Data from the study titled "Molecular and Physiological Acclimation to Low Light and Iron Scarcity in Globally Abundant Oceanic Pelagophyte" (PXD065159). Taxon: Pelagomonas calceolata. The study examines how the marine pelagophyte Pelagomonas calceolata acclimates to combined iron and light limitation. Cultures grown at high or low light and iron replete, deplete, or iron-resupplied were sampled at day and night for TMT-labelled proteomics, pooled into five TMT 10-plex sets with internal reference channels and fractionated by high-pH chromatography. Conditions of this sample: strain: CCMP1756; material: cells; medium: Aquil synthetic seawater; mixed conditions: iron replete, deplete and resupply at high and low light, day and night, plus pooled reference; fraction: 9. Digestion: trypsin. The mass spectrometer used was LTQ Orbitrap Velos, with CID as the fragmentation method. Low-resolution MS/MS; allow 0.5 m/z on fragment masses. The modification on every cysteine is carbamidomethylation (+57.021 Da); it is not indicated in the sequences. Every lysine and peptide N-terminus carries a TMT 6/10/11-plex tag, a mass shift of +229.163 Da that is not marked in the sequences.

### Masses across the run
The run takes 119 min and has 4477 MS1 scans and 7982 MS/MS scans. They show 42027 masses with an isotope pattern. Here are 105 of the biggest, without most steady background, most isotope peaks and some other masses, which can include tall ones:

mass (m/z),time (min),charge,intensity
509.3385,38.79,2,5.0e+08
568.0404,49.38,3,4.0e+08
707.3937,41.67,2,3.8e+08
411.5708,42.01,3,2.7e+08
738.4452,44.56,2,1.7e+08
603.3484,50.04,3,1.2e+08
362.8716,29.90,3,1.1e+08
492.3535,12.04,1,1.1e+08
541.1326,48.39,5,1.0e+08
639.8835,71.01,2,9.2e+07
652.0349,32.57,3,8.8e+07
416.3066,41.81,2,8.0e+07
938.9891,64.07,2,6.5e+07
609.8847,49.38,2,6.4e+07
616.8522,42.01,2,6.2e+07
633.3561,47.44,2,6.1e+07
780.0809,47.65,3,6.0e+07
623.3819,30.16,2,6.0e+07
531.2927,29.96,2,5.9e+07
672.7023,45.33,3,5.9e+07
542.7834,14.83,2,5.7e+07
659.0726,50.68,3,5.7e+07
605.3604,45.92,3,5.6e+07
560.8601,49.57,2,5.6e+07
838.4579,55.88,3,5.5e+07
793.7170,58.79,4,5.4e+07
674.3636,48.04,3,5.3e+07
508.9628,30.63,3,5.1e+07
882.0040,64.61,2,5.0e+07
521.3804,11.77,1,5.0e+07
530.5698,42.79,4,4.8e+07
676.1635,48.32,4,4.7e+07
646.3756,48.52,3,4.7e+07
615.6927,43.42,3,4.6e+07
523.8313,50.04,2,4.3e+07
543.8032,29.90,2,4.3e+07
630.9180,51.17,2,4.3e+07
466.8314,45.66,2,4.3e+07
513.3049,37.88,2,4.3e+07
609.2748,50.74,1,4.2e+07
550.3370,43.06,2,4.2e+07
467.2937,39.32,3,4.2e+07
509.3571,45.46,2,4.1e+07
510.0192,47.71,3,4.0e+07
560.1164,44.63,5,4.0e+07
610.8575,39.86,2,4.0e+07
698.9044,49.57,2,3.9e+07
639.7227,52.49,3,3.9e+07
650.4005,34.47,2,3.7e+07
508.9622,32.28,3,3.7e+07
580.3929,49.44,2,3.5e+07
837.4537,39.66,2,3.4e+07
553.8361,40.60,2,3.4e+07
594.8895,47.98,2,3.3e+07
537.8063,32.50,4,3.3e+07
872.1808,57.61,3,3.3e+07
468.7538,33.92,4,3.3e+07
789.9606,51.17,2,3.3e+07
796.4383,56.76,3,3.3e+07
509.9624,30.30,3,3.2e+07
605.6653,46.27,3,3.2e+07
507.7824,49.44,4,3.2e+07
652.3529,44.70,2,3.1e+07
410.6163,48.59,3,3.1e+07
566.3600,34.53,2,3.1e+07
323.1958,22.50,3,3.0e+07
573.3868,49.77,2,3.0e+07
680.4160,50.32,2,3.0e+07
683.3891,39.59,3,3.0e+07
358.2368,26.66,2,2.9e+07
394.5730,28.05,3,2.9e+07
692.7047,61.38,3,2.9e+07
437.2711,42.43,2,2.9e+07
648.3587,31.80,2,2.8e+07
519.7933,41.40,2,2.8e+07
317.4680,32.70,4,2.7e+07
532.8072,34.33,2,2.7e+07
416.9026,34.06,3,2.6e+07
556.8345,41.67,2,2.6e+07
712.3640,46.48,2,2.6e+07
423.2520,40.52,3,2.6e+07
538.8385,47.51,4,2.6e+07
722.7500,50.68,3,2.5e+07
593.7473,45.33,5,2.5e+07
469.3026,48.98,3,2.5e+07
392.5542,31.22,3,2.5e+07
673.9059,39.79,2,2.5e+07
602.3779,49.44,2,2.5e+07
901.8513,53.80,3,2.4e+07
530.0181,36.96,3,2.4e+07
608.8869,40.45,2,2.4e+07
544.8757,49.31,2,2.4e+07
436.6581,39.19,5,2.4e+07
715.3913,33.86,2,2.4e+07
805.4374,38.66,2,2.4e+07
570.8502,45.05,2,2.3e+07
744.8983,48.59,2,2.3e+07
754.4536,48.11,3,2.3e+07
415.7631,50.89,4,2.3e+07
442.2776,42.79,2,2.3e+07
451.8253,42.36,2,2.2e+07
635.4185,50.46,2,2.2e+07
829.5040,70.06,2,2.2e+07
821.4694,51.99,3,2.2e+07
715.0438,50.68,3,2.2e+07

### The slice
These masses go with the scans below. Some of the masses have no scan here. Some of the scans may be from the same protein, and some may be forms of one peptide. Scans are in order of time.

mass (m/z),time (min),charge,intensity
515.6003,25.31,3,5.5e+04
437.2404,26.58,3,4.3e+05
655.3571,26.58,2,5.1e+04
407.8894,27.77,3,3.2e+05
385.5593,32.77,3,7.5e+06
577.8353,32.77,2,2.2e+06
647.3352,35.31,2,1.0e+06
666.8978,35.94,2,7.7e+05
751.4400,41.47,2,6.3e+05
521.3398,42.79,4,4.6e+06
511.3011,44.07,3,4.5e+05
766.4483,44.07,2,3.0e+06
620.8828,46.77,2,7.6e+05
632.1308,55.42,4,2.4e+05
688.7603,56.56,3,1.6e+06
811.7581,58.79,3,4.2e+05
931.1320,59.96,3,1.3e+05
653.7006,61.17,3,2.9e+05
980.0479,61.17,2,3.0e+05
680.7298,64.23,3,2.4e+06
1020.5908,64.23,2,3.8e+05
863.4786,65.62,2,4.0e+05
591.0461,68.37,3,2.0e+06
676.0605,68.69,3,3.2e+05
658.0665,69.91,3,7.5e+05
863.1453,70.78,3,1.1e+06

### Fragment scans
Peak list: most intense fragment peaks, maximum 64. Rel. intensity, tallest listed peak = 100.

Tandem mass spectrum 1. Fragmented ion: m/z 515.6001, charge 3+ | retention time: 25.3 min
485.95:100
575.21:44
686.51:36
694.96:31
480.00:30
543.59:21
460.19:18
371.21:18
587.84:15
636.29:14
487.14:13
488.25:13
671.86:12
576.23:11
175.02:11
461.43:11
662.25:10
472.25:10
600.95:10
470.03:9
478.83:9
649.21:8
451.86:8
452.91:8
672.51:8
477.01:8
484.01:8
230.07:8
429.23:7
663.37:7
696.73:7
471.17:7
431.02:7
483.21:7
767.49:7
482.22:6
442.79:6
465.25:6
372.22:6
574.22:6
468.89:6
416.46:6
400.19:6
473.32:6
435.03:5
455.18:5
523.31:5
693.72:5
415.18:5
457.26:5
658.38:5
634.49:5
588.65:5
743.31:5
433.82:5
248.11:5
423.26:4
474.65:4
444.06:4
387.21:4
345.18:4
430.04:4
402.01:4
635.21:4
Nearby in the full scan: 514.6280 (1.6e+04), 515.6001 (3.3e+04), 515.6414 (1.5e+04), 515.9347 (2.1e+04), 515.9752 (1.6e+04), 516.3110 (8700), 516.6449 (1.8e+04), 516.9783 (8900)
Candidate sequences:
1) DDDSVQREPVR, 0.98
From: WW domain-containing protein (PCAL00307_LOCUS21028, A0A7S4A710)
Marked peaks:
- 485.95: y8^2+
- 575.21: b3
- 543.59: y9^2+
- 460.19: b2
- 371.21: y3
- 587.84: b8^2+
- 636.29: b9^2+
- 576.23: b3 isotope
- 175.02: y1
- 662.25: b4
- 600.95: y10^2+
- 483.21: y4-17
- 482.22: y4-18
- 523.31: b7^2+
- 743.31: b5-18
- 345.18: b1

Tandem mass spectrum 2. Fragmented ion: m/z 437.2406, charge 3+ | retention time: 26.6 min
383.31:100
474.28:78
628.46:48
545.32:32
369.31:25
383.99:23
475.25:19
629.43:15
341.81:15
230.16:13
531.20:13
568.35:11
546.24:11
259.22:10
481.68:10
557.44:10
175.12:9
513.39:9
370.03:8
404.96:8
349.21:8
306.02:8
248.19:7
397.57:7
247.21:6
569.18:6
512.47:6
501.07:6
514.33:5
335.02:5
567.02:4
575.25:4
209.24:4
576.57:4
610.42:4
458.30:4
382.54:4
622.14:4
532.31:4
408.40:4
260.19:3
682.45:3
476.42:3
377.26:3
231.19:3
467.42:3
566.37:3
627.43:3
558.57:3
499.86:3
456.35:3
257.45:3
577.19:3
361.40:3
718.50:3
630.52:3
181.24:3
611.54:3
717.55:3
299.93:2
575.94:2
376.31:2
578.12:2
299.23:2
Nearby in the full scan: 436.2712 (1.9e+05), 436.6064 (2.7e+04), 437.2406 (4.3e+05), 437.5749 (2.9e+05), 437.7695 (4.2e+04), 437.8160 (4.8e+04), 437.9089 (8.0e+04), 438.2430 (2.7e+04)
Candidate sequences:
1) EVVAHAPSDR, 0.99
From: TATA-binding protein interacting (TIP20) domain-containing protein (PECAL_5P16720, A0A8J2X381)
Marked peaks:
- 383.31: b5^2+
- 474.28: y4
- 628.46: b4
- 545.32: y5
- 475.25: y4 isotope
- 629.43: b4 isotope
- 341.81: y6^2+
- 568.35: b9^2+
- 546.24: y5 isotope
- 557.44: b3
- 175.12: y1
- 610.42: b4-18
- 458.30: b2
- 682.45: y6
- 558.57: b3 isotope

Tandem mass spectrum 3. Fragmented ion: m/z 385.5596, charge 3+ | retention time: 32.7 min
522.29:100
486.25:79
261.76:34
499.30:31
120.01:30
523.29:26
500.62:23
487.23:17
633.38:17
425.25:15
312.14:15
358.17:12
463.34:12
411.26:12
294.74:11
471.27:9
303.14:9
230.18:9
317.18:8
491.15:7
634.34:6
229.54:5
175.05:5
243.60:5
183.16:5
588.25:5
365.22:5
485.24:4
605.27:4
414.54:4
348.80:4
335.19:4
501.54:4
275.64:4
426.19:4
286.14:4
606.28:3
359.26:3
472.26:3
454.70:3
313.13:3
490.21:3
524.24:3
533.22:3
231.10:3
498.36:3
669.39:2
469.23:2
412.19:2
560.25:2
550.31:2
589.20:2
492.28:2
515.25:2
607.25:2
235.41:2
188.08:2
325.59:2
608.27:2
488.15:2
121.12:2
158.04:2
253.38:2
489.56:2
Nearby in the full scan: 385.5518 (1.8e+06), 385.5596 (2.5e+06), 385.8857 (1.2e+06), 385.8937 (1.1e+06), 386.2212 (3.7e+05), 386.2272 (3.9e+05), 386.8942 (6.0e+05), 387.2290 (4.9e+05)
Candidate sequences:
1) QQFPIHR, 0.99
From: ATP synthase subunit beta (PECAL_5P13680, A0A8J2STP4)
Marked peaks:
- 522.29: y4
- 486.25: b2
- 261.76: y4^2+
- 120.01: imm F
- 523.29: y4 isotope
- 487.23: b2 isotope
- 633.38: b3
- 425.25: y3
- 312.14: y2
- 358.17: b1
- 634.34: b3 isotope
- 175.05: y1
- 335.19: y5^2+
- 426.19: y3 isotope
- 359.26: b1 isotope
- 669.39: y5
- 469.23: b2-17

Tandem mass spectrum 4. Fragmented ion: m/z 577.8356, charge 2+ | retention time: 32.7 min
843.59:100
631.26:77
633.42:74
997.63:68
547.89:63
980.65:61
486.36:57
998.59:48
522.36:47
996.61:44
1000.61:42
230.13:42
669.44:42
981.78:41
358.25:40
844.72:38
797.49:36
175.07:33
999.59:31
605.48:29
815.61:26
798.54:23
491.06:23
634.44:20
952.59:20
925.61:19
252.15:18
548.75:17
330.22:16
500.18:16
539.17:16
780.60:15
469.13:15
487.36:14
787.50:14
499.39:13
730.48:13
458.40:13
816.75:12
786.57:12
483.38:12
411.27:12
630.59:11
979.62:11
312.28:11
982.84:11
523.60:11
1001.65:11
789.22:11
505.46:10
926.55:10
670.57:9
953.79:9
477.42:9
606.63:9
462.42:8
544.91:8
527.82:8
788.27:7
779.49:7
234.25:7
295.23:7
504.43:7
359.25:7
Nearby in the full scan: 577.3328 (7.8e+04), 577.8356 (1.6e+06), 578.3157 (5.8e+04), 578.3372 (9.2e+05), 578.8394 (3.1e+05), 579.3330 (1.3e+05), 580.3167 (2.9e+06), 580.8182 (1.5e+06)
The same neutral mass as scan 3, at another charge and at about the same time. Shared peaks include that scan's b1, b2, b3, y1, y2, y4 and y5.
Candidate sequences:
1) QQFPIHR, 0.99
From: ATP synthase subunit beta (PECAL_5P13680, A0A8J2STP4)
Marked peaks:
- 843.59: b5
- 633.42: b3
- 980.65: b6
- 486.36: b2
- 522.36: y4
- 669.44: y5
- 981.78: b6 isotope
- 358.25: b1
- 844.72: b5 isotope
- 797.49: y6
- 175.07: y1
- 605.48: a3
- 798.54: y6 isotope
- 634.44: b3 isotope
- 952.59: a6
- 330.22: a1
- 487.36: b2 isotope
- 730.48: b4
- 458.40: a2
- 312.28: y2
- 670.57: y5 isotope
- 779.49: y6-18
- 295.23: y2-17
- 504.43: y4-18
- 359.25: b1 isotope

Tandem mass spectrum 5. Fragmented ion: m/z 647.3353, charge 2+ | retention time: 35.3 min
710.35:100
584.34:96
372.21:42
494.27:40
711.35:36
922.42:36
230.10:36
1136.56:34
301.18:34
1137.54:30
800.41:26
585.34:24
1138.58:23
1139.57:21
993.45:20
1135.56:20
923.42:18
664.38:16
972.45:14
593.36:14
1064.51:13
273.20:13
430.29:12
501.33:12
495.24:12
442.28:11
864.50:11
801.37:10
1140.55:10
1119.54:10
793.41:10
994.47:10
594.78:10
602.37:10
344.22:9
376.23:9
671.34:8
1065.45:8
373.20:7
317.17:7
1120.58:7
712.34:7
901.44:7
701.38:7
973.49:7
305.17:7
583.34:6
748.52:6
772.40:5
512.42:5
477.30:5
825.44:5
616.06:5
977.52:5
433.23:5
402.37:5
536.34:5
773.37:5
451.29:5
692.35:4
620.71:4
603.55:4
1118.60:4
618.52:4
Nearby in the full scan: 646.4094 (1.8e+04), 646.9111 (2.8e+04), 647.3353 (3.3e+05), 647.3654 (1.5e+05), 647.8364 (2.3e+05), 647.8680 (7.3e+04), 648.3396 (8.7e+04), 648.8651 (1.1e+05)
Candidate sequences:
1) AAPDSETAFR, 0.99
From: Peptidyl-prolyl cis-trans isomerase (PECAL_1P20800, A0A8J2WRB6)
Marked peaks:
- 710.35: y6
- 584.34: b4
- 372.21: b2
- 494.27: y4
- 711.35: y6 isotope
- 922.42: y8
- 301.18: b1
- 800.41: b6
- 585.34: b4 isotope
- 993.45: y9
- 923.42: y8 isotope
- 972.45: b8
- 273.20: a1
- 495.24: y4 isotope
- 801.37: b6 isotope
- 1119.54: b9
- 994.47: y9 isotope
- 344.22: a2
- 376.23: y3-17
- 671.34: b5
- 373.20: b2 isotope
- 1120.58: b9 isotope
- 901.44: b7
- 973.49: b8 isotope
- 305.17: y2-17
- 772.40: a6
- 477.30: y4-17
- 825.44: y7
- 451.29: b3-18
- 692.35: y6-18

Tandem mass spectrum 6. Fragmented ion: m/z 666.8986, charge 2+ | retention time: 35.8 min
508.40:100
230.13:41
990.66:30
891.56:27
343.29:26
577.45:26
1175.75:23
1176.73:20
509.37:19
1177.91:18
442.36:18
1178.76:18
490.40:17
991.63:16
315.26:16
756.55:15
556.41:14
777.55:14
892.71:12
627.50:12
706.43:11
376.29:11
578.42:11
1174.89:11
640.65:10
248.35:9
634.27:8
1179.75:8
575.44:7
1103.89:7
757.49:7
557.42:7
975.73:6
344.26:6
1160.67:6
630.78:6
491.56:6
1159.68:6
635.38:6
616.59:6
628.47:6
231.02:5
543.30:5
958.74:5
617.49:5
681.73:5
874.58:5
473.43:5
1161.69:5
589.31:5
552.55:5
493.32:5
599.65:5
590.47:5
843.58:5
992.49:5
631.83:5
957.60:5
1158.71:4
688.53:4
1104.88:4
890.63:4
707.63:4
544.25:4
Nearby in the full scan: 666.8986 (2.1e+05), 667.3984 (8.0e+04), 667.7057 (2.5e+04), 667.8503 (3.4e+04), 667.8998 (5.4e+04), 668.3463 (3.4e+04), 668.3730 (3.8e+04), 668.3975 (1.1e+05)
Candidate sequences:
1) IVNAESNK, 0.99
From: Bicarbonate transporter-like transmembrane domain-containing protein (PCAL00307_LOCUS10757, A0A7S3ZVQ7)
Marked peaks:
- 990.66: y7
- 891.56: y6
- 343.29: b1
- 577.45: y3
- 442.36: b2
- 490.40: y2
- 991.63: y7 isotope
- 315.26: a1
- 756.55: b5
- 556.41: b3
- 777.55: y5
- 892.71: y6 isotope
- 627.50: b4
- 706.43: y4
- 376.29: y1
- 578.42: y3 isotope
- 757.49: b5 isotope
- 557.42: b3 isotope
- 491.56: y2 isotope
- 628.47: b4 isotope
- 874.58: y6-17
- 473.43: y2-17
- 843.58: b6
- 957.60: b7
- 688.53: y4-18

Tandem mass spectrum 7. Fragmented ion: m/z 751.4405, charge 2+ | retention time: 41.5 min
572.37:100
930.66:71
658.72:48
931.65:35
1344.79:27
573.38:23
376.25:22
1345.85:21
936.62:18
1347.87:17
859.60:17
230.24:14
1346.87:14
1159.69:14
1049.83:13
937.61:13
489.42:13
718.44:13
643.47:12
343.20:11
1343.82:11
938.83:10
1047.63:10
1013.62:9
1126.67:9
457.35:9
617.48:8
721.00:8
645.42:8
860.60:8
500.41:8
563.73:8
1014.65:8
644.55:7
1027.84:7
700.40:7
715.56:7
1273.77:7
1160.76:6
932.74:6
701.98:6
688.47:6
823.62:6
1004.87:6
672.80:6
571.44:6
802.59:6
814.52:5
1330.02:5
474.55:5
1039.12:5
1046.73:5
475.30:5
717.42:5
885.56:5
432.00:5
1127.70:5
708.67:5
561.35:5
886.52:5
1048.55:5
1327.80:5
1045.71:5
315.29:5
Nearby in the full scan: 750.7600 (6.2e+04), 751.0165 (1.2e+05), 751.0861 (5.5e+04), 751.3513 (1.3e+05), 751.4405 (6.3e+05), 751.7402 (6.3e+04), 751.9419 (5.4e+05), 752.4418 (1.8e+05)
Candidate sequences:
1) LNDAGGGAQLK, 0.99
From: ATPase V1 complex subunit H C-terminal domain-containing protein (PECAL_5P26980, A0A8J2WRT7)
Marked peaks:
- 572.37: b3
- 930.66: y8
- 931.65: y8 isotope
- 573.38: b3 isotope
- 376.25: y1
- 859.60: y7
- 1159.69: y10
- 489.42: y2
- 643.47: b4
- 343.20: b1
- 1013.62: b9
- 1126.67: b10
- 457.35: b2
- 617.48: y3
- 860.60: y7 isotope
- 1014.65: b9 isotope
- 700.40: b5
- 1160.76: y10 isotope
- 688.47: y4
- 802.59: y6
- 814.52: b7
- 885.56: b8
- 1127.70: b10 isotope
- 1045.71: y9
- 315.29: a1

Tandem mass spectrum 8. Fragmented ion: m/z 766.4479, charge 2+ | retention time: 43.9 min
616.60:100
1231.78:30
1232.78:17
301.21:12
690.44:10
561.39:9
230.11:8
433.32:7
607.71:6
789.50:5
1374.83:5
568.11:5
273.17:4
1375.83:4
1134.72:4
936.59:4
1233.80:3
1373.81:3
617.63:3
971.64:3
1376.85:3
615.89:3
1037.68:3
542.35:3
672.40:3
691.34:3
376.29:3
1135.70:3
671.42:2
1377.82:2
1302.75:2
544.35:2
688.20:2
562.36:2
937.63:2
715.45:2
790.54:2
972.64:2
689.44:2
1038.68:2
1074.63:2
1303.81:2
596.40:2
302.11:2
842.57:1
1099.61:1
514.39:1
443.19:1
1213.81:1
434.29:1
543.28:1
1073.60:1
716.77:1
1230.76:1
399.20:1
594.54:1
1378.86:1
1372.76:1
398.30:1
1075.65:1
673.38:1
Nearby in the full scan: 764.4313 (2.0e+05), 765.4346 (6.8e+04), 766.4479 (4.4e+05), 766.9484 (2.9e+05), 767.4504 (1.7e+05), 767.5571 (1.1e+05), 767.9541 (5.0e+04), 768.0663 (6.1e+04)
Candidate sequences:
1) APPTFVEQGK, 0.99
From: ATP synthase subunit beta (PECAL_5P13680, A0A8J2STP4)
Marked peaks:
- 616.60: y9^2+
- 1231.78: y9
- 1232.78: y9 isotope
- 301.21: b1
- 690.44: y4
- 561.39: y3
- 433.32: y2
- 789.50: y5
- 568.11: y8^2+
- 273.17: a1
- 1134.72: y8
- 936.59: y6
- 971.64: b7
- 1037.68: y7
- 672.40: y4-18
- 691.34: y4 isotope
- 376.29: y1
- 1135.70: y8 isotope
- 544.35: y3-17
- 562.36: y3 isotope
- 937.63: y6 isotope
- 790.54: y5 isotope
- 972.64: b7 isotope
- 1038.68: y7 isotope
- 842.57: b6
- 1099.61: b8
- 434.29: y2 isotope

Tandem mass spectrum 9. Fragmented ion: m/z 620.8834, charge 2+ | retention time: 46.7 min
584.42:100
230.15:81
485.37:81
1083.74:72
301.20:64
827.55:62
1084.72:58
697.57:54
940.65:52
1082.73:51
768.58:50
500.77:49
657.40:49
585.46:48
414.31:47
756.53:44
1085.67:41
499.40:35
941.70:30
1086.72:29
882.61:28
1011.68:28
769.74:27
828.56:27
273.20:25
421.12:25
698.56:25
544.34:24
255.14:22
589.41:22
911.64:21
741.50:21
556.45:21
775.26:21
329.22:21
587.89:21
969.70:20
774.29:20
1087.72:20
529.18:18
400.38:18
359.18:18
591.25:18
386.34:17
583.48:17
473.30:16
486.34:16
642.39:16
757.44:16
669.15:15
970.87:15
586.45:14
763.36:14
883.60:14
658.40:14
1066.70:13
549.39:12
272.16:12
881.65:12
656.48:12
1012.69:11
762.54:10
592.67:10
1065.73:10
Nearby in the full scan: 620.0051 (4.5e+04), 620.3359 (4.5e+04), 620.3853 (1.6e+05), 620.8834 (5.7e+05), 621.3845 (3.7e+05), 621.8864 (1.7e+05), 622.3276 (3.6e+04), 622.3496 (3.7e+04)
Candidate sequences:
1) ALAVIANSPR, 0.99
From: TATA-binding protein interacting (TIP20) domain-containing protein (PECAL_5P16720, A0A8J2X381)
Marked peaks:
- 584.42: b4
- 485.37: b3
- 301.20: b1
- 827.55: y8
- 697.57: b5
- 940.65: y9
- 768.58: b6
- 657.40: y6
- 585.46: b4 isotope
- 414.31: b2
- 756.53: y7
- 941.70: y9 isotope
- 882.61: b7
- 769.74: b6 isotope
- 828.56: y8 isotope
- 698.56: b5 isotope
- 544.34: y5
- 556.45: a4
- 329.22: y6^2+
- 969.70: b8
- 359.18: y3
- 386.34: a2
- 473.30: y4
- 486.34: b3 isotope
- 757.44: y7 isotope
- 970.87: b8 isotope
- 883.60: b7 isotope
- 658.40: y6 isotope
- 1066.70: b9
- 272.16: y2

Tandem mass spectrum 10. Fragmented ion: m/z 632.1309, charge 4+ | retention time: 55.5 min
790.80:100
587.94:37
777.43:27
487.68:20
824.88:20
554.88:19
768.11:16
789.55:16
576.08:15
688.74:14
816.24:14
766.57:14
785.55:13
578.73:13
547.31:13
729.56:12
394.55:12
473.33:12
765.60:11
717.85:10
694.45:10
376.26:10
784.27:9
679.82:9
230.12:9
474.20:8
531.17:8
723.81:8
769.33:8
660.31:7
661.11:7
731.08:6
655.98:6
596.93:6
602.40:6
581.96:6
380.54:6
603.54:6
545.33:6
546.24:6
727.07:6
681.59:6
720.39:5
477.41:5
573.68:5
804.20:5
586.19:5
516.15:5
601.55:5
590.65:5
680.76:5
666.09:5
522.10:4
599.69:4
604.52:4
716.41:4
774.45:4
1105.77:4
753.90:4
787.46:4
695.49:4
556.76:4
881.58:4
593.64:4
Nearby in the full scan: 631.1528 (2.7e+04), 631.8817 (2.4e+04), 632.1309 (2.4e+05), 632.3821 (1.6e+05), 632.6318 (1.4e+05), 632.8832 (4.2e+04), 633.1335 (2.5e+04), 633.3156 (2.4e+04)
Candidate sequences: unknown

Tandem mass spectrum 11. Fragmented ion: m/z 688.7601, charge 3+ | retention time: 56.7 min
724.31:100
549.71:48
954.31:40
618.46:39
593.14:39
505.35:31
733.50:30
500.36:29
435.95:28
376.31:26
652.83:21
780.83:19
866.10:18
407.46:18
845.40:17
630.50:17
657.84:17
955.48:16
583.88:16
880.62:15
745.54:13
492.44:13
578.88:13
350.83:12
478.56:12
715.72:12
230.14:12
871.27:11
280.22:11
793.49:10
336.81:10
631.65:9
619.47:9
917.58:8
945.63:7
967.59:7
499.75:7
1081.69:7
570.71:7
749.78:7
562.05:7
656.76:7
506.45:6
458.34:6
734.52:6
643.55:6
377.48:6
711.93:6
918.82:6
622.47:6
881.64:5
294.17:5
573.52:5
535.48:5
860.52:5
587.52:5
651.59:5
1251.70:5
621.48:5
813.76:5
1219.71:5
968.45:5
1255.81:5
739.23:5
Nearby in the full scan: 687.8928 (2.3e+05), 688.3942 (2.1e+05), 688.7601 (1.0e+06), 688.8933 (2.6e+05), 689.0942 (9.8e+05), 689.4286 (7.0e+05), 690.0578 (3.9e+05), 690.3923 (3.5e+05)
Candidate sequences:
1) KIIGINSFDIEK, 0.99
From: CobW C-terminal domain-containing protein (PCAL00307_LOCUS3236, A0A7S4E3I3)
Marked peaks:
- 724.31: b9^2+
- 549.71: b6^2+
- 618.46: y3
- 593.14: b7^2+
- 505.35: y2
- 733.50: y4
- 435.95: b4^2+
- 376.31: y1
- 780.83: b10^2+
- 407.46: b3^2+
- 845.40: b11^2+
- 583.88: b7-18^2+
- 880.62: y5
- 492.44: b5^2+
- 350.83: b2^2+
- 619.47: y3 isotope
- 967.59: y6
- 1081.69: y7
- 506.45: y2 isotope
- 734.52: y4 isotope
- 377.48: y1 isotope
- 881.64: y5 isotope
- 587.52: b1
- 1251.70: y9
- 813.76: b3
- 968.45: y6 isotope

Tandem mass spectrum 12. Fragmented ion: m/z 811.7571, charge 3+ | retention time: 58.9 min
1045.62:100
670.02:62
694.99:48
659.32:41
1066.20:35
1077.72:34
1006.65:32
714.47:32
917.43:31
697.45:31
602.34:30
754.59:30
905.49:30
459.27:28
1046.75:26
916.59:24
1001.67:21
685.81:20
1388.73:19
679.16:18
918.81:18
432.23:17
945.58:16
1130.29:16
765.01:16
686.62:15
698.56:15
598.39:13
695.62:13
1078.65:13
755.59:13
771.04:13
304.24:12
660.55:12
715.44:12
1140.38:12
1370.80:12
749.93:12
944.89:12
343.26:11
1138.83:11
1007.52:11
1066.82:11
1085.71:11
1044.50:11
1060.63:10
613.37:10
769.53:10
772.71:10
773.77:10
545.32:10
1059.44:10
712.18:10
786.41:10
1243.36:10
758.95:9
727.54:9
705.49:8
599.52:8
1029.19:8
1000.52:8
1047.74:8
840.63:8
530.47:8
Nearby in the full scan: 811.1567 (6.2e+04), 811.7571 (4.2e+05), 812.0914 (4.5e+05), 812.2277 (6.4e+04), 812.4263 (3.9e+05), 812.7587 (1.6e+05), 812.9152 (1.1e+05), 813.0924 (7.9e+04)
Candidate sequences:
1) IPSAVGYQPTLATDMGGLQER, 0.99
From: ATP synthase subunit beta (PECAL_5P13680, A0A8J2STP4)
Marked peaks:
- 1045.62: b8
- 670.02: b11-18^2+
- 694.99: y13^2+
- 659.32: y6
- 1077.72: y10
- 1006.65: y9
- 714.47: b12^2+
- 917.43: b7
- 697.45: b5
- 602.34: y5
- 754.59: b6
- 905.49: y8
- 1046.75: b8 isotope
- 916.59: b16^2+
- 1001.67: b18^2+
- 1388.73: y13
- 679.16: b11^2+
- 918.81: y17^2+
- 432.23: y3
- 1130.29: b20^2+
- 765.01: b13^2+
- 698.56: b5 isotope
- 598.39: b4
- 1078.65: y10 isotope
- 755.59: b6 isotope
- 304.24: y2
- 944.89: b17^2+ or y18-18^2+
- 343.26: b1
- 1007.52: y9 isotope
- 613.37: b10-18^2+
- 545.32: y4
- 758.95: y14^2+
- 705.49: b12-18^2+
- 840.63: y15^2+
- 530.47: y10-18^2+

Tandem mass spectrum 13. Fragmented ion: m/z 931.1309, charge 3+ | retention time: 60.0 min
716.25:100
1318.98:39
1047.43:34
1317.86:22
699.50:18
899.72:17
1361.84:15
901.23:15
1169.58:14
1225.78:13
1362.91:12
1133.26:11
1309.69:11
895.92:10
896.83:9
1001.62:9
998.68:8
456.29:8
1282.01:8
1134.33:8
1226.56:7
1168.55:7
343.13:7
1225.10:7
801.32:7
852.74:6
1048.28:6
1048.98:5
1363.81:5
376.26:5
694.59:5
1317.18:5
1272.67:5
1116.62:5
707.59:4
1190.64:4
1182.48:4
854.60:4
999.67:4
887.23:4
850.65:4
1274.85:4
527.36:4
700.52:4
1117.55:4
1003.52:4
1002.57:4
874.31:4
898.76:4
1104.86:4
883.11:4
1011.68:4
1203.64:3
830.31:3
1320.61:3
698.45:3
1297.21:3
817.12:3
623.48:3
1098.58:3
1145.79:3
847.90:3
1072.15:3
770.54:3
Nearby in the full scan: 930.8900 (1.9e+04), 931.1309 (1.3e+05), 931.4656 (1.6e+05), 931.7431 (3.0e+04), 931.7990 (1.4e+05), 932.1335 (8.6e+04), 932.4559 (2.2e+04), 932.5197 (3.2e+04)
Candidate sequences:
1) LLAGDAEVFTDGTRDFCASCK, 0.99
From: Uncharacterized protein (PCAL00307_LOCUS19900, A0A7S4ED00)
Marked peaks:
- 716.25: y10^2+
- 1047.43: y16^2+
- 699.50: b5
- 899.72: b7
- 1361.84: b11
- 1362.91: b11 isotope
- 1133.26: y18^2+
- 895.92: b15^2+
- 1001.62: y6
- 998.68: b8
- 456.29: b2
- 1168.55: y19^2+
- 1225.10: y20^2+
- 694.59: y4
- 1272.67: y8
- 1116.62: y7
- 854.60: y5
- 999.67: b8 isotope
- 700.52: b5 isotope
- 1117.55: y7 isotope
- 1011.68: y15^2+
- 623.48: y3
- 1098.58: y7-18
- 1145.79: b9
- 770.54: b6

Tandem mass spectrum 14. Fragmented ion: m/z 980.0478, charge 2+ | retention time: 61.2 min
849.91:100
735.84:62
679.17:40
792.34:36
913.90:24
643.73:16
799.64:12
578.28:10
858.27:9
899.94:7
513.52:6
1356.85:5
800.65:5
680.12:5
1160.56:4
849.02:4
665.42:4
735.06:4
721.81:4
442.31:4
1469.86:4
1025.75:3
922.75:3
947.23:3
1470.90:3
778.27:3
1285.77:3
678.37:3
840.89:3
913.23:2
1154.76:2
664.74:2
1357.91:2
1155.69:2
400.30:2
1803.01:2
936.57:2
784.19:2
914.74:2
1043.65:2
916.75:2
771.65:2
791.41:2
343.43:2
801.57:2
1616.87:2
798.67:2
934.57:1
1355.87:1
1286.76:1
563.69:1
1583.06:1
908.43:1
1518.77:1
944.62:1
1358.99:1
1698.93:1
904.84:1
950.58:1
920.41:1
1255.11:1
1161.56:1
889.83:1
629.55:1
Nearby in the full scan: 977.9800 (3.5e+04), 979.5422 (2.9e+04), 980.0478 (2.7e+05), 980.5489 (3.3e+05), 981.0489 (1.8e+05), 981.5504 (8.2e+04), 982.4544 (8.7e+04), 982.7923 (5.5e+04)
Candidate sequences:
1) LVKPEEMALLDQD, 0.99
From: Bicarbonate transporter-like transmembrane domain-containing protein (PCAL00307_LOCUS10757, A0A7S3ZVQ7)
Marked peaks:
- 849.91: b11^2+
- 735.84: b9^2+
- 679.17: b8^2+
- 792.34: b10^2+
- 913.90: b12^2+
- 643.73: b7^2+
- 799.64: b3
- 578.28: b6^2+
- 1356.85: b8
- 800.65: b3 isotope
- 1160.56: y10
- 442.31: b2
- 1469.86: b9
- 1025.75: b5
- 1470.90: b9 isotope
- 1285.77: b7
- 1154.76: b6
- 1357.91: b8 isotope
- 1155.69: b6 isotope
- 771.65: a3
- 1286.76: b7 isotope
- 1161.56: y10 isotope

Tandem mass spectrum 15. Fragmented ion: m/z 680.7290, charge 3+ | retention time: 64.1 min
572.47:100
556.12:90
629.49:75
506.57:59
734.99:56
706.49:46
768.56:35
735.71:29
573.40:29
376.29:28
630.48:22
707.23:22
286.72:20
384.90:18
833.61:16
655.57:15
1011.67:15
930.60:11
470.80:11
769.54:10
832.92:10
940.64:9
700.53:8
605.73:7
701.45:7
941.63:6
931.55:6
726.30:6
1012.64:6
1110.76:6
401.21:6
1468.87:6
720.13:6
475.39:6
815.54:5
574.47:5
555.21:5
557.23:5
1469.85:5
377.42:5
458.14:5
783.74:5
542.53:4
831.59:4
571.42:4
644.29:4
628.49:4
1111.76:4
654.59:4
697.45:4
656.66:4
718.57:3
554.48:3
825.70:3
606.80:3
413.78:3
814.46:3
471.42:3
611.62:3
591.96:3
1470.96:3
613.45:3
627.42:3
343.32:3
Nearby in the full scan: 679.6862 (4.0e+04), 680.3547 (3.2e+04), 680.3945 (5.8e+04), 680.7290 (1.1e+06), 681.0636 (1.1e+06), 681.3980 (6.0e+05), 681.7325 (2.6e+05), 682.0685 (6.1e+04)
Candidate sequences:
1) IVNVIGDAVDDAGPVK, 0.99
From: ATP synthase subunit beta (PECAL_5P13680, A0A8J2STP4)
Marked peaks:
- 572.47: y3
- 556.12: b9^2+
- 629.49: y4
- 506.57: b8^2+
- 734.99: b13^2+
- 706.49: b12^2+
- 768.56: b5
- 573.40: y3 isotope
- 376.29: y1
- 630.48: y4 isotope
- 286.72: y3^2+
- 384.90: b5^2+
- 655.57: b4
- 1011.67: b8
- 930.60: y7
- 470.80: b7^2+
- 769.54: b5 isotope
- 832.92: b15^2+
- 940.64: b7
- 700.53: y5
- 941.63: b7 isotope
- 931.55: y7 isotope
- 1110.76: b9
- 1468.87: b13
- 475.39: y2
- 815.54: y6
- 1469.85: b13 isotope
- 377.42: y1 isotope
- 783.74: b14^2+
- 1111.76: b9 isotope
- 697.45: b12-18^2+
- 656.66: b4 isotope
- 554.48: y3-18
- 825.70: b6
- 613.45: b10^2+
- 343.32: b1

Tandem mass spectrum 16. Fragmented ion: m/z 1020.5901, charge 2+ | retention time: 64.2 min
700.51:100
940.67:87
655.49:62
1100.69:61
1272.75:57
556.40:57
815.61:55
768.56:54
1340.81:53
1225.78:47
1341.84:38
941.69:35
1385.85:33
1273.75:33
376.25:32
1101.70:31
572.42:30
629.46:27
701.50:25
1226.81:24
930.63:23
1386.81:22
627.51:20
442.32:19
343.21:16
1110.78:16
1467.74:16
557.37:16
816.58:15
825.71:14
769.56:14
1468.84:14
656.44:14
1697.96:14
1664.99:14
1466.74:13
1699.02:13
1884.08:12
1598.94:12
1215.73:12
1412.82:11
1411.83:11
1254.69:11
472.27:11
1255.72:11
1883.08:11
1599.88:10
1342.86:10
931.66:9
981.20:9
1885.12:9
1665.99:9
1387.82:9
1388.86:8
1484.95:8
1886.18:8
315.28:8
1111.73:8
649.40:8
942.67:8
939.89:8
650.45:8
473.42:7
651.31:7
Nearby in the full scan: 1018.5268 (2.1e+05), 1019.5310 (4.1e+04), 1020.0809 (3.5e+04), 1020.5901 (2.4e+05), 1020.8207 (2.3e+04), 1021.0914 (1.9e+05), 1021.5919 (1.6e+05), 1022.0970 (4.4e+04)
Same neutral mass as scan 15, at another charge and at about the same time. Shared peaks include that scan's b9, b13, y1, y3, y4, y5, y6 and y7.
Candidate sequences:
1) IVNVIGDAVDDAGPVK, 0.99
From: ATP synthase subunit beta (PECAL_5P13680, A0A8J2STP4)
Marked peaks:
- 700.51: y5
- 940.67: b7
- 655.49: b4
- 1100.69: y9
- 1272.75: y11
- 556.40: b3
- 815.61: y6
- 768.56: b5
- 1340.81: b11
- 1225.78: b10
- 1341.84: b11 isotope
- 941.69: b7 isotope
- 1385.85: y12
- 1273.75: y11 isotope
- 376.25: y1
- 1101.70: y9 isotope
- 572.42: y3
- 629.46: y4
- 701.50: y5 isotope
- 1226.81: b10 isotope
- 930.63: y7
- 1386.81: y12 isotope
- 627.51: a4
- 442.32: b2
- 343.21: b1
- 1110.78: b9
- 557.37: b3 isotope
- 816.58: y6 isotope
- 825.71: b6
- 769.56: b5 isotope
- 1468.84: b13
- 656.44: b4 isotope
- 1697.96: y15
- 1664.99: b15
- 1699.02: y15 isotope
- 1598.94: y14
- 1215.73: y10
- 1412.82: b12 isotope
- 1411.83: b12
- 1254.69: y11-18
- 1599.88: y14 isotope
- 931.66: y7 isotope
- 1665.99: b15 isotope
- 1484.95: y13
- 315.28: a1
- 1111.73: b9 isotope

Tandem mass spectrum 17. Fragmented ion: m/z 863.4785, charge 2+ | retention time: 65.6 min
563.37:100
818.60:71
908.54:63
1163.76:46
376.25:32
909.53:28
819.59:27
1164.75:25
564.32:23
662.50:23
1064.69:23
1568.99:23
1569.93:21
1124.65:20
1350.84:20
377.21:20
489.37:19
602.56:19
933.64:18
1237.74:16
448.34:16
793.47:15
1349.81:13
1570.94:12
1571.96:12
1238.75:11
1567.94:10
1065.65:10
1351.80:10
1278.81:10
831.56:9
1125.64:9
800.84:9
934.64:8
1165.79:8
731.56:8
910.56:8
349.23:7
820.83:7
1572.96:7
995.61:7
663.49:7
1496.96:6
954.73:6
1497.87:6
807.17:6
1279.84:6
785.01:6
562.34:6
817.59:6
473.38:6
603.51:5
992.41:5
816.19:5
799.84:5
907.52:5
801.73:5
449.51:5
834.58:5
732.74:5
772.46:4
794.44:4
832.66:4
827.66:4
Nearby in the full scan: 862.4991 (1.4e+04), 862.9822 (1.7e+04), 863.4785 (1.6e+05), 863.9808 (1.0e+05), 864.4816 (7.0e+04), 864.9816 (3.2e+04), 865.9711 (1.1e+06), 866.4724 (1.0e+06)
Candidate sequences:
1) FADVMDSELLK, 0.99
From: TATA-binding protein interacting (TIP20) domain-containing protein (PECAL_5P16720, A0A8J2X381)
Marked peaks:
- 563.37: b3
- 818.60: y5
- 908.54: b6
- 1163.76: y8
- 376.25: y1
- 909.53: b6 isotope
- 819.59: y5 isotope
- 1164.75: y8 isotope
- 564.32: b3 isotope
- 662.50: b4
- 1064.69: y7
- 1124.65: b8
- 1350.84: b10
- 489.37: y2
- 602.56: y3
- 933.64: y6
- 1237.74: b9
- 448.34: b2
- 793.47: b5
- 1349.81: y10
- 1238.75: b9 isotope
- 1065.65: y7 isotope
- 1351.80: b10 isotope
- 1278.81: y9
- 1125.64: b8 isotope
- 934.64: y6 isotope
- 731.56: y4
- 349.23: a1
- 995.61: b7
- 663.49: b4 isotope
- 1279.84: y9 isotope
- 603.51: y3 isotope
- 449.51: b2 isotope
- 732.74: y4 isotope
- 794.44: b5 isotope

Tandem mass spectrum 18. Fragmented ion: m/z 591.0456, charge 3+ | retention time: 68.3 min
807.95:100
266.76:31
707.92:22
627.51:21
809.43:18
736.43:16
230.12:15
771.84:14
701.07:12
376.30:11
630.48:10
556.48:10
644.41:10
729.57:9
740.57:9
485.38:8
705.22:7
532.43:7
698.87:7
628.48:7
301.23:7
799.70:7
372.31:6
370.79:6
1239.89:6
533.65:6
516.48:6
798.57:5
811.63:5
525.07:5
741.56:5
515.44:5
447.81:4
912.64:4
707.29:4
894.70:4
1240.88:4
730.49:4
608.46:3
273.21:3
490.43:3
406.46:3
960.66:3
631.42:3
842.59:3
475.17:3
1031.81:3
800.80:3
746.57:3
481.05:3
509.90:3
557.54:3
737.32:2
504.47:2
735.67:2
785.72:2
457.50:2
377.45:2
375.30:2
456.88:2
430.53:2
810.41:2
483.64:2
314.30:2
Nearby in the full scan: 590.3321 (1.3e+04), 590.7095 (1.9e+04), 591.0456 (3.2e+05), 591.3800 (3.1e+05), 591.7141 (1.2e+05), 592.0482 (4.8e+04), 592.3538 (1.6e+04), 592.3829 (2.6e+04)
Candidate sequences:
1) AALAALATLVDRK, 0.99
From: TATA-binding protein interacting (TIP20) domain-containing protein (PECAL_5P16720, A0A8J2X381)
Marked peaks:
- 266.76: y2^2+
- 627.51: b5
- 736.43: y12^2+
- 376.30: y1
- 630.48: y3-17
- 556.48: b4
- 729.57: y4-17
- 740.57: b6
- 485.38: b3
- 532.43: y2
- 628.48: b5 isotope
- 301.23: b1
- 372.31: b2
- 370.79: b6^2+
- 1239.89: b11
- 516.48: y7^2+
- 811.63: b7
- 741.56: b6 isotope
- 515.44: y2-17
- 912.64: b8
- 1240.88: b11 isotope
- 730.49: y4-17 isotope
- 608.46: y9^2+
- 273.21: a1
- 960.66: y6
- 631.42: y3-17 isotope
- 842.59: y5-17
- 1031.81: y7
- 746.57: y4
- 481.05: y6^2+
- 557.54: b4 isotope
- 377.45: y1 isotope
- 456.88: b8^2+

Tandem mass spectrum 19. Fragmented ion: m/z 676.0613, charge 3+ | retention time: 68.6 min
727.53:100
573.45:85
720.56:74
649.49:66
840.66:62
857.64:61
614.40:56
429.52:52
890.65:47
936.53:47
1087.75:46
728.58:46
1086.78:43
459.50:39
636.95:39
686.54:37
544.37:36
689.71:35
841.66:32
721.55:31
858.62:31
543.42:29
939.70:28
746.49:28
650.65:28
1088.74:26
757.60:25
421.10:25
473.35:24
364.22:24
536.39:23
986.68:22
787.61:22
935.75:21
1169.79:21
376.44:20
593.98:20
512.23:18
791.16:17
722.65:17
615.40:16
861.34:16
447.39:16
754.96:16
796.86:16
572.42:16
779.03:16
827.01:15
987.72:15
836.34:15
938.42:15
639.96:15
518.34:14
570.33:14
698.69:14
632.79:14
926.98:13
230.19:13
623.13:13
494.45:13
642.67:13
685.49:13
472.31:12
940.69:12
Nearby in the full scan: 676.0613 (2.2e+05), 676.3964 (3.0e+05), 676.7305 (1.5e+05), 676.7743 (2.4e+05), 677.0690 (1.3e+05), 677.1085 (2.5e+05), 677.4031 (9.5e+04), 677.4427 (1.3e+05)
Candidate sequences:
1) AQNALLVTEHALTFLR, 0.99
From: ENTH domain-containing protein (PECAL_4P26840, A0A8J2X029)
Marked peaks:
- 727.53: b5
- 720.56: y6
- 649.49: y5
- 840.66: b6
- 857.64: y7
- 614.40: b4
- 429.52: b2 or y7^2+
- 1087.75: y9
- 728.58: b5 isotope
- 544.37: y9^2+
- 689.71: b11^2+
- 841.66: b6 isotope
- 721.55: y6 isotope
- 858.62: y7 isotope
- 543.42: b3
- 939.70: b7
- 1088.74: y9 isotope
- 536.39: y4
- 986.68: y8
- 787.61: b13-18^2+
- 1169.79: b9
- 593.98: y10^2+
- 615.40: b4 isotope
- 861.34: b14-18^2+
- 796.86: b13^2+
- 987.72: y8 isotope
- 926.98: b15^2+
- 940.69: b7 isotope

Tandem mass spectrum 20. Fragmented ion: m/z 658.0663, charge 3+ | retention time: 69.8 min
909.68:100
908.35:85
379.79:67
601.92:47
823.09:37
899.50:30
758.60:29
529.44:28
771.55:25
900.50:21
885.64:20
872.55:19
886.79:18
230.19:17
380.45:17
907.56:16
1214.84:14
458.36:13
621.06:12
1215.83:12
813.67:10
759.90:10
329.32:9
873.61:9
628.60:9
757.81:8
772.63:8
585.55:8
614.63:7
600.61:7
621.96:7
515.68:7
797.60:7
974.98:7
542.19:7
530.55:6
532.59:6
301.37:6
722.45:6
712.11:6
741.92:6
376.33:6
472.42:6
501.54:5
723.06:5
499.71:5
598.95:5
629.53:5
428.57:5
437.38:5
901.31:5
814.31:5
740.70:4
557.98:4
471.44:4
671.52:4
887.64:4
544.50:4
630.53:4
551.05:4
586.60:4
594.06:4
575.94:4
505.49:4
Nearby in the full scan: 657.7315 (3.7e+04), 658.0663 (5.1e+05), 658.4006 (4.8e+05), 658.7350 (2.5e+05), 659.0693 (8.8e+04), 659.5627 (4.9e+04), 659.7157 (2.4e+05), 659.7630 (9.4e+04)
Candidate sequences:
1) VEALENLTDLLKR, 0.99
From: TATA-binding protein interacting (TIP20) domain-containing protein (PECAL_5P16720, A0A8J2X381)
Marked peaks:
- 379.79: y4^2+
- 899.50: b12^2+
- 758.60: y4
- 529.44: b3
- 771.55: b5
- 885.64: b6
- 1214.84: b9
- 458.36: b2
- 1215.83: b9 isotope
- 813.67: y12-18^2+
- 329.32: b1
- 873.61: y5
- 628.60: y3-17
- 757.81: y11^2+
- 772.63: b5 isotope
- 530.55: b3 isotope
- 532.59: y2
- 301.37: a1
- 722.45: y10^2+
- 712.11: b11-18^2+
- 598.95: b9-18^2+
- 437.38: y5^2+
- 740.70: y4-18
- 544.50: y7^2+

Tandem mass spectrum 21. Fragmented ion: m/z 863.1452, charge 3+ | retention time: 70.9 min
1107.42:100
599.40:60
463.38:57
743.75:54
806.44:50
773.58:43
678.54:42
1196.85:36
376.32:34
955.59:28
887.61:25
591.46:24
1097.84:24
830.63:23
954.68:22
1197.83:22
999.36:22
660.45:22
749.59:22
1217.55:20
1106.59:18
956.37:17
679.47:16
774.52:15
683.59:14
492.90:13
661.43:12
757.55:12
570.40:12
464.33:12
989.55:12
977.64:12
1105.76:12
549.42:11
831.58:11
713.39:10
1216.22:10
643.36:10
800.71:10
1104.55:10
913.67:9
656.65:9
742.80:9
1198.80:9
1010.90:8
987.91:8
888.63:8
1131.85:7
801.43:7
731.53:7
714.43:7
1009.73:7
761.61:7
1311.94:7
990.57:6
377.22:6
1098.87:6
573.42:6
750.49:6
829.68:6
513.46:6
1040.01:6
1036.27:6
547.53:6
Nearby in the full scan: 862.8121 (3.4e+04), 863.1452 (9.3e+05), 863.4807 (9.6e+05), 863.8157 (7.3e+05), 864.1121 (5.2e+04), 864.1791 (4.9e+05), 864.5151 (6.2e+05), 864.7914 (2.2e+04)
Candidate sequences:
1) STELLGGPLVDLDALDASQSK, 0.99
From: Bicarbonate transporter-like transmembrane domain-containing protein (PCAL00307_LOCUS10757, A0A7S3ZVQ7)
Marked peaks:
- 463.38: y2
- 806.44: b14^2+
- 773.58: b5
- 678.54: y4
- 1196.85: b10
- 376.32: y1
- 955.59: b17^2+ or y17-18^2+
- 887.61: b7
- 591.46: y3
- 1097.84: b9 or b20-18^2+
- 830.63: b6
- 1197.83: b10 isotope
- 999.36: b18^2+
- 660.45: b4
- 749.59: y5
- 1106.59: b20^2+
- 679.47: y4 isotope
- 774.52: b5 isotope
- 661.43: b4 isotope
- 464.33: y2 isotope
- 977.64: y7
- 831.58: b6 isotope
- 656.65: b11^2+
- 888.63: b7 isotope
- 731.53: y5-18
- 761.61: b13-18^2+
- 1311.94: b11
- 377.22: y1 isotope
- 573.42: y3-18
- 750.49: y5 isotope
- 547.53: b3

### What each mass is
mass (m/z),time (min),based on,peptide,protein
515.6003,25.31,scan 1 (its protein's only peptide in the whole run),DDDSVQREPVR,WW domain-containing protein (A0A7S4A710) (rests on one peptide)
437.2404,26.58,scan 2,EVVAHAPSDR,TATA-binding protein interacting (TIP20) domain-containing protein (A0A8J2X381)
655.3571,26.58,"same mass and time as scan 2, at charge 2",EVVAHAPSDR,TATA-binding protein interacting (TIP20) domain-containing protein (A0A8J2X381)
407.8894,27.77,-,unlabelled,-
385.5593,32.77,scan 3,QQFPIHR,ATP synthase subunit beta (A0A8J2STP4)
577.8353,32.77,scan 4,QQFPIHR,ATP synthase subunit beta (A0A8J2STP4)
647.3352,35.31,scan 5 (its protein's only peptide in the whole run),AAPDSETAFR,Peptidyl-prolyl cis-trans isomerase (A0A8J2WRB6) (rests on one peptide)
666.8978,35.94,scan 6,IVNAESNK,Bicarbonate transporter-like transmembrane domain-containing protein (A0A7S3ZVQ7)
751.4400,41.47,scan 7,LNDAGGGAQLK,ATPase V1 complex subunit H C-terminal domain-containing protein (A0A8J2WRT7)
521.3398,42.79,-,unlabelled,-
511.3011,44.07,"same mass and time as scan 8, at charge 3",APPTFVEQGK,ATP synthase subunit beta (A0A8J2STP4)
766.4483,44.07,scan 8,APPTFVEQGK,ATP synthase subunit beta (A0A8J2STP4)
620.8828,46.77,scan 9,ALAVIANSPR,TATA-binding protein interacting (TIP20) domain-containing protein (A0A8J2X381)
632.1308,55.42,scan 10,unlabelled,-
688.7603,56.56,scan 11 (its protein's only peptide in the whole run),KIIGINSFDIEK,CobW C-terminal domain-containing protein (A0A7S4E3I3) (rests on one peptide)
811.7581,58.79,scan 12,IPSAVGYQPTLATDMGGLQER,ATP synthase subunit beta (A0A8J2STP4)
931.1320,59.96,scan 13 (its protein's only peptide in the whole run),LLAGDAEVFTDGTRDFCASCK,Uncharacterized protein (A0A7S4ED00) (rests on one peptide)
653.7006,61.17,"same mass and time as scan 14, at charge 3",LVKPEEMALLDQD,Bicarbonate transporter-like transmembrane domain-containing protein (A0A7S3ZVQ7)
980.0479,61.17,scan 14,LVKPEEMALLDQD,Bicarbonate transporter-like transmembrane domain-containing protein (A0A7S3ZVQ7)
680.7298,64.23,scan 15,IVNVIGDAVDDAGPVK,ATP synthase subunit beta (A0A8J2STP4)
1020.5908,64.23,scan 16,IVNVIGDAVDDAGPVK,ATP synthase subunit beta (A0A8J2STP4)
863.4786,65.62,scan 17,FADVMDSELLK,TATA-binding protein interacting (TIP20) domain-containing protein (A0A8J2X381)
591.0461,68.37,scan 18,AALAALATLVDRK,TATA-binding protein interacting (TIP20) domain-containing protein (A0A8J2X381)
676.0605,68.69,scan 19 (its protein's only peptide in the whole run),AQNALLVTEHALTFLR,ENTH domain-containing protein (A0A8J2X029) (rests on one peptide)
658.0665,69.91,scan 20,VEALENLTDLLKR,TATA-binding protein interacting (TIP20) domain-containing protein (A0A8J2X381)
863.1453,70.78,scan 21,STELLGGPLVDLDALDASQSK,Bicarbonate transporter-like transmembrane domain-containing protein (A0A7S3ZVQ7)

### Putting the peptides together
- Scans 2, 9, 17, 18 and 20: 5 peptides of TATA-binding protein interacting (TIP20) domain-containing protein (PECAL_5P16720, A0A8J2X381). These scans cover residues 145-157, 584-594, 616-625, 910-919 and 1081-1093 of its 1210 residues.
- Scans 3, 4, 8, 12, 15 and 16: 4 peptides of ATP synthase subunit beta (PECAL_5P13680, A0A8J2STP4). These scans cover residues 108-123, 126-142 and 293-313 of its 491 residues.
- Scans 6, 14 and 21: 3 peptides of Bicarbonate transporter-like transmembrane domain-containing protein (PCAL00307_LOCUS10757, A0A7S3ZVQ7). These scans cover residues 345-352, 470-490 and 549-561 of its 561 residues.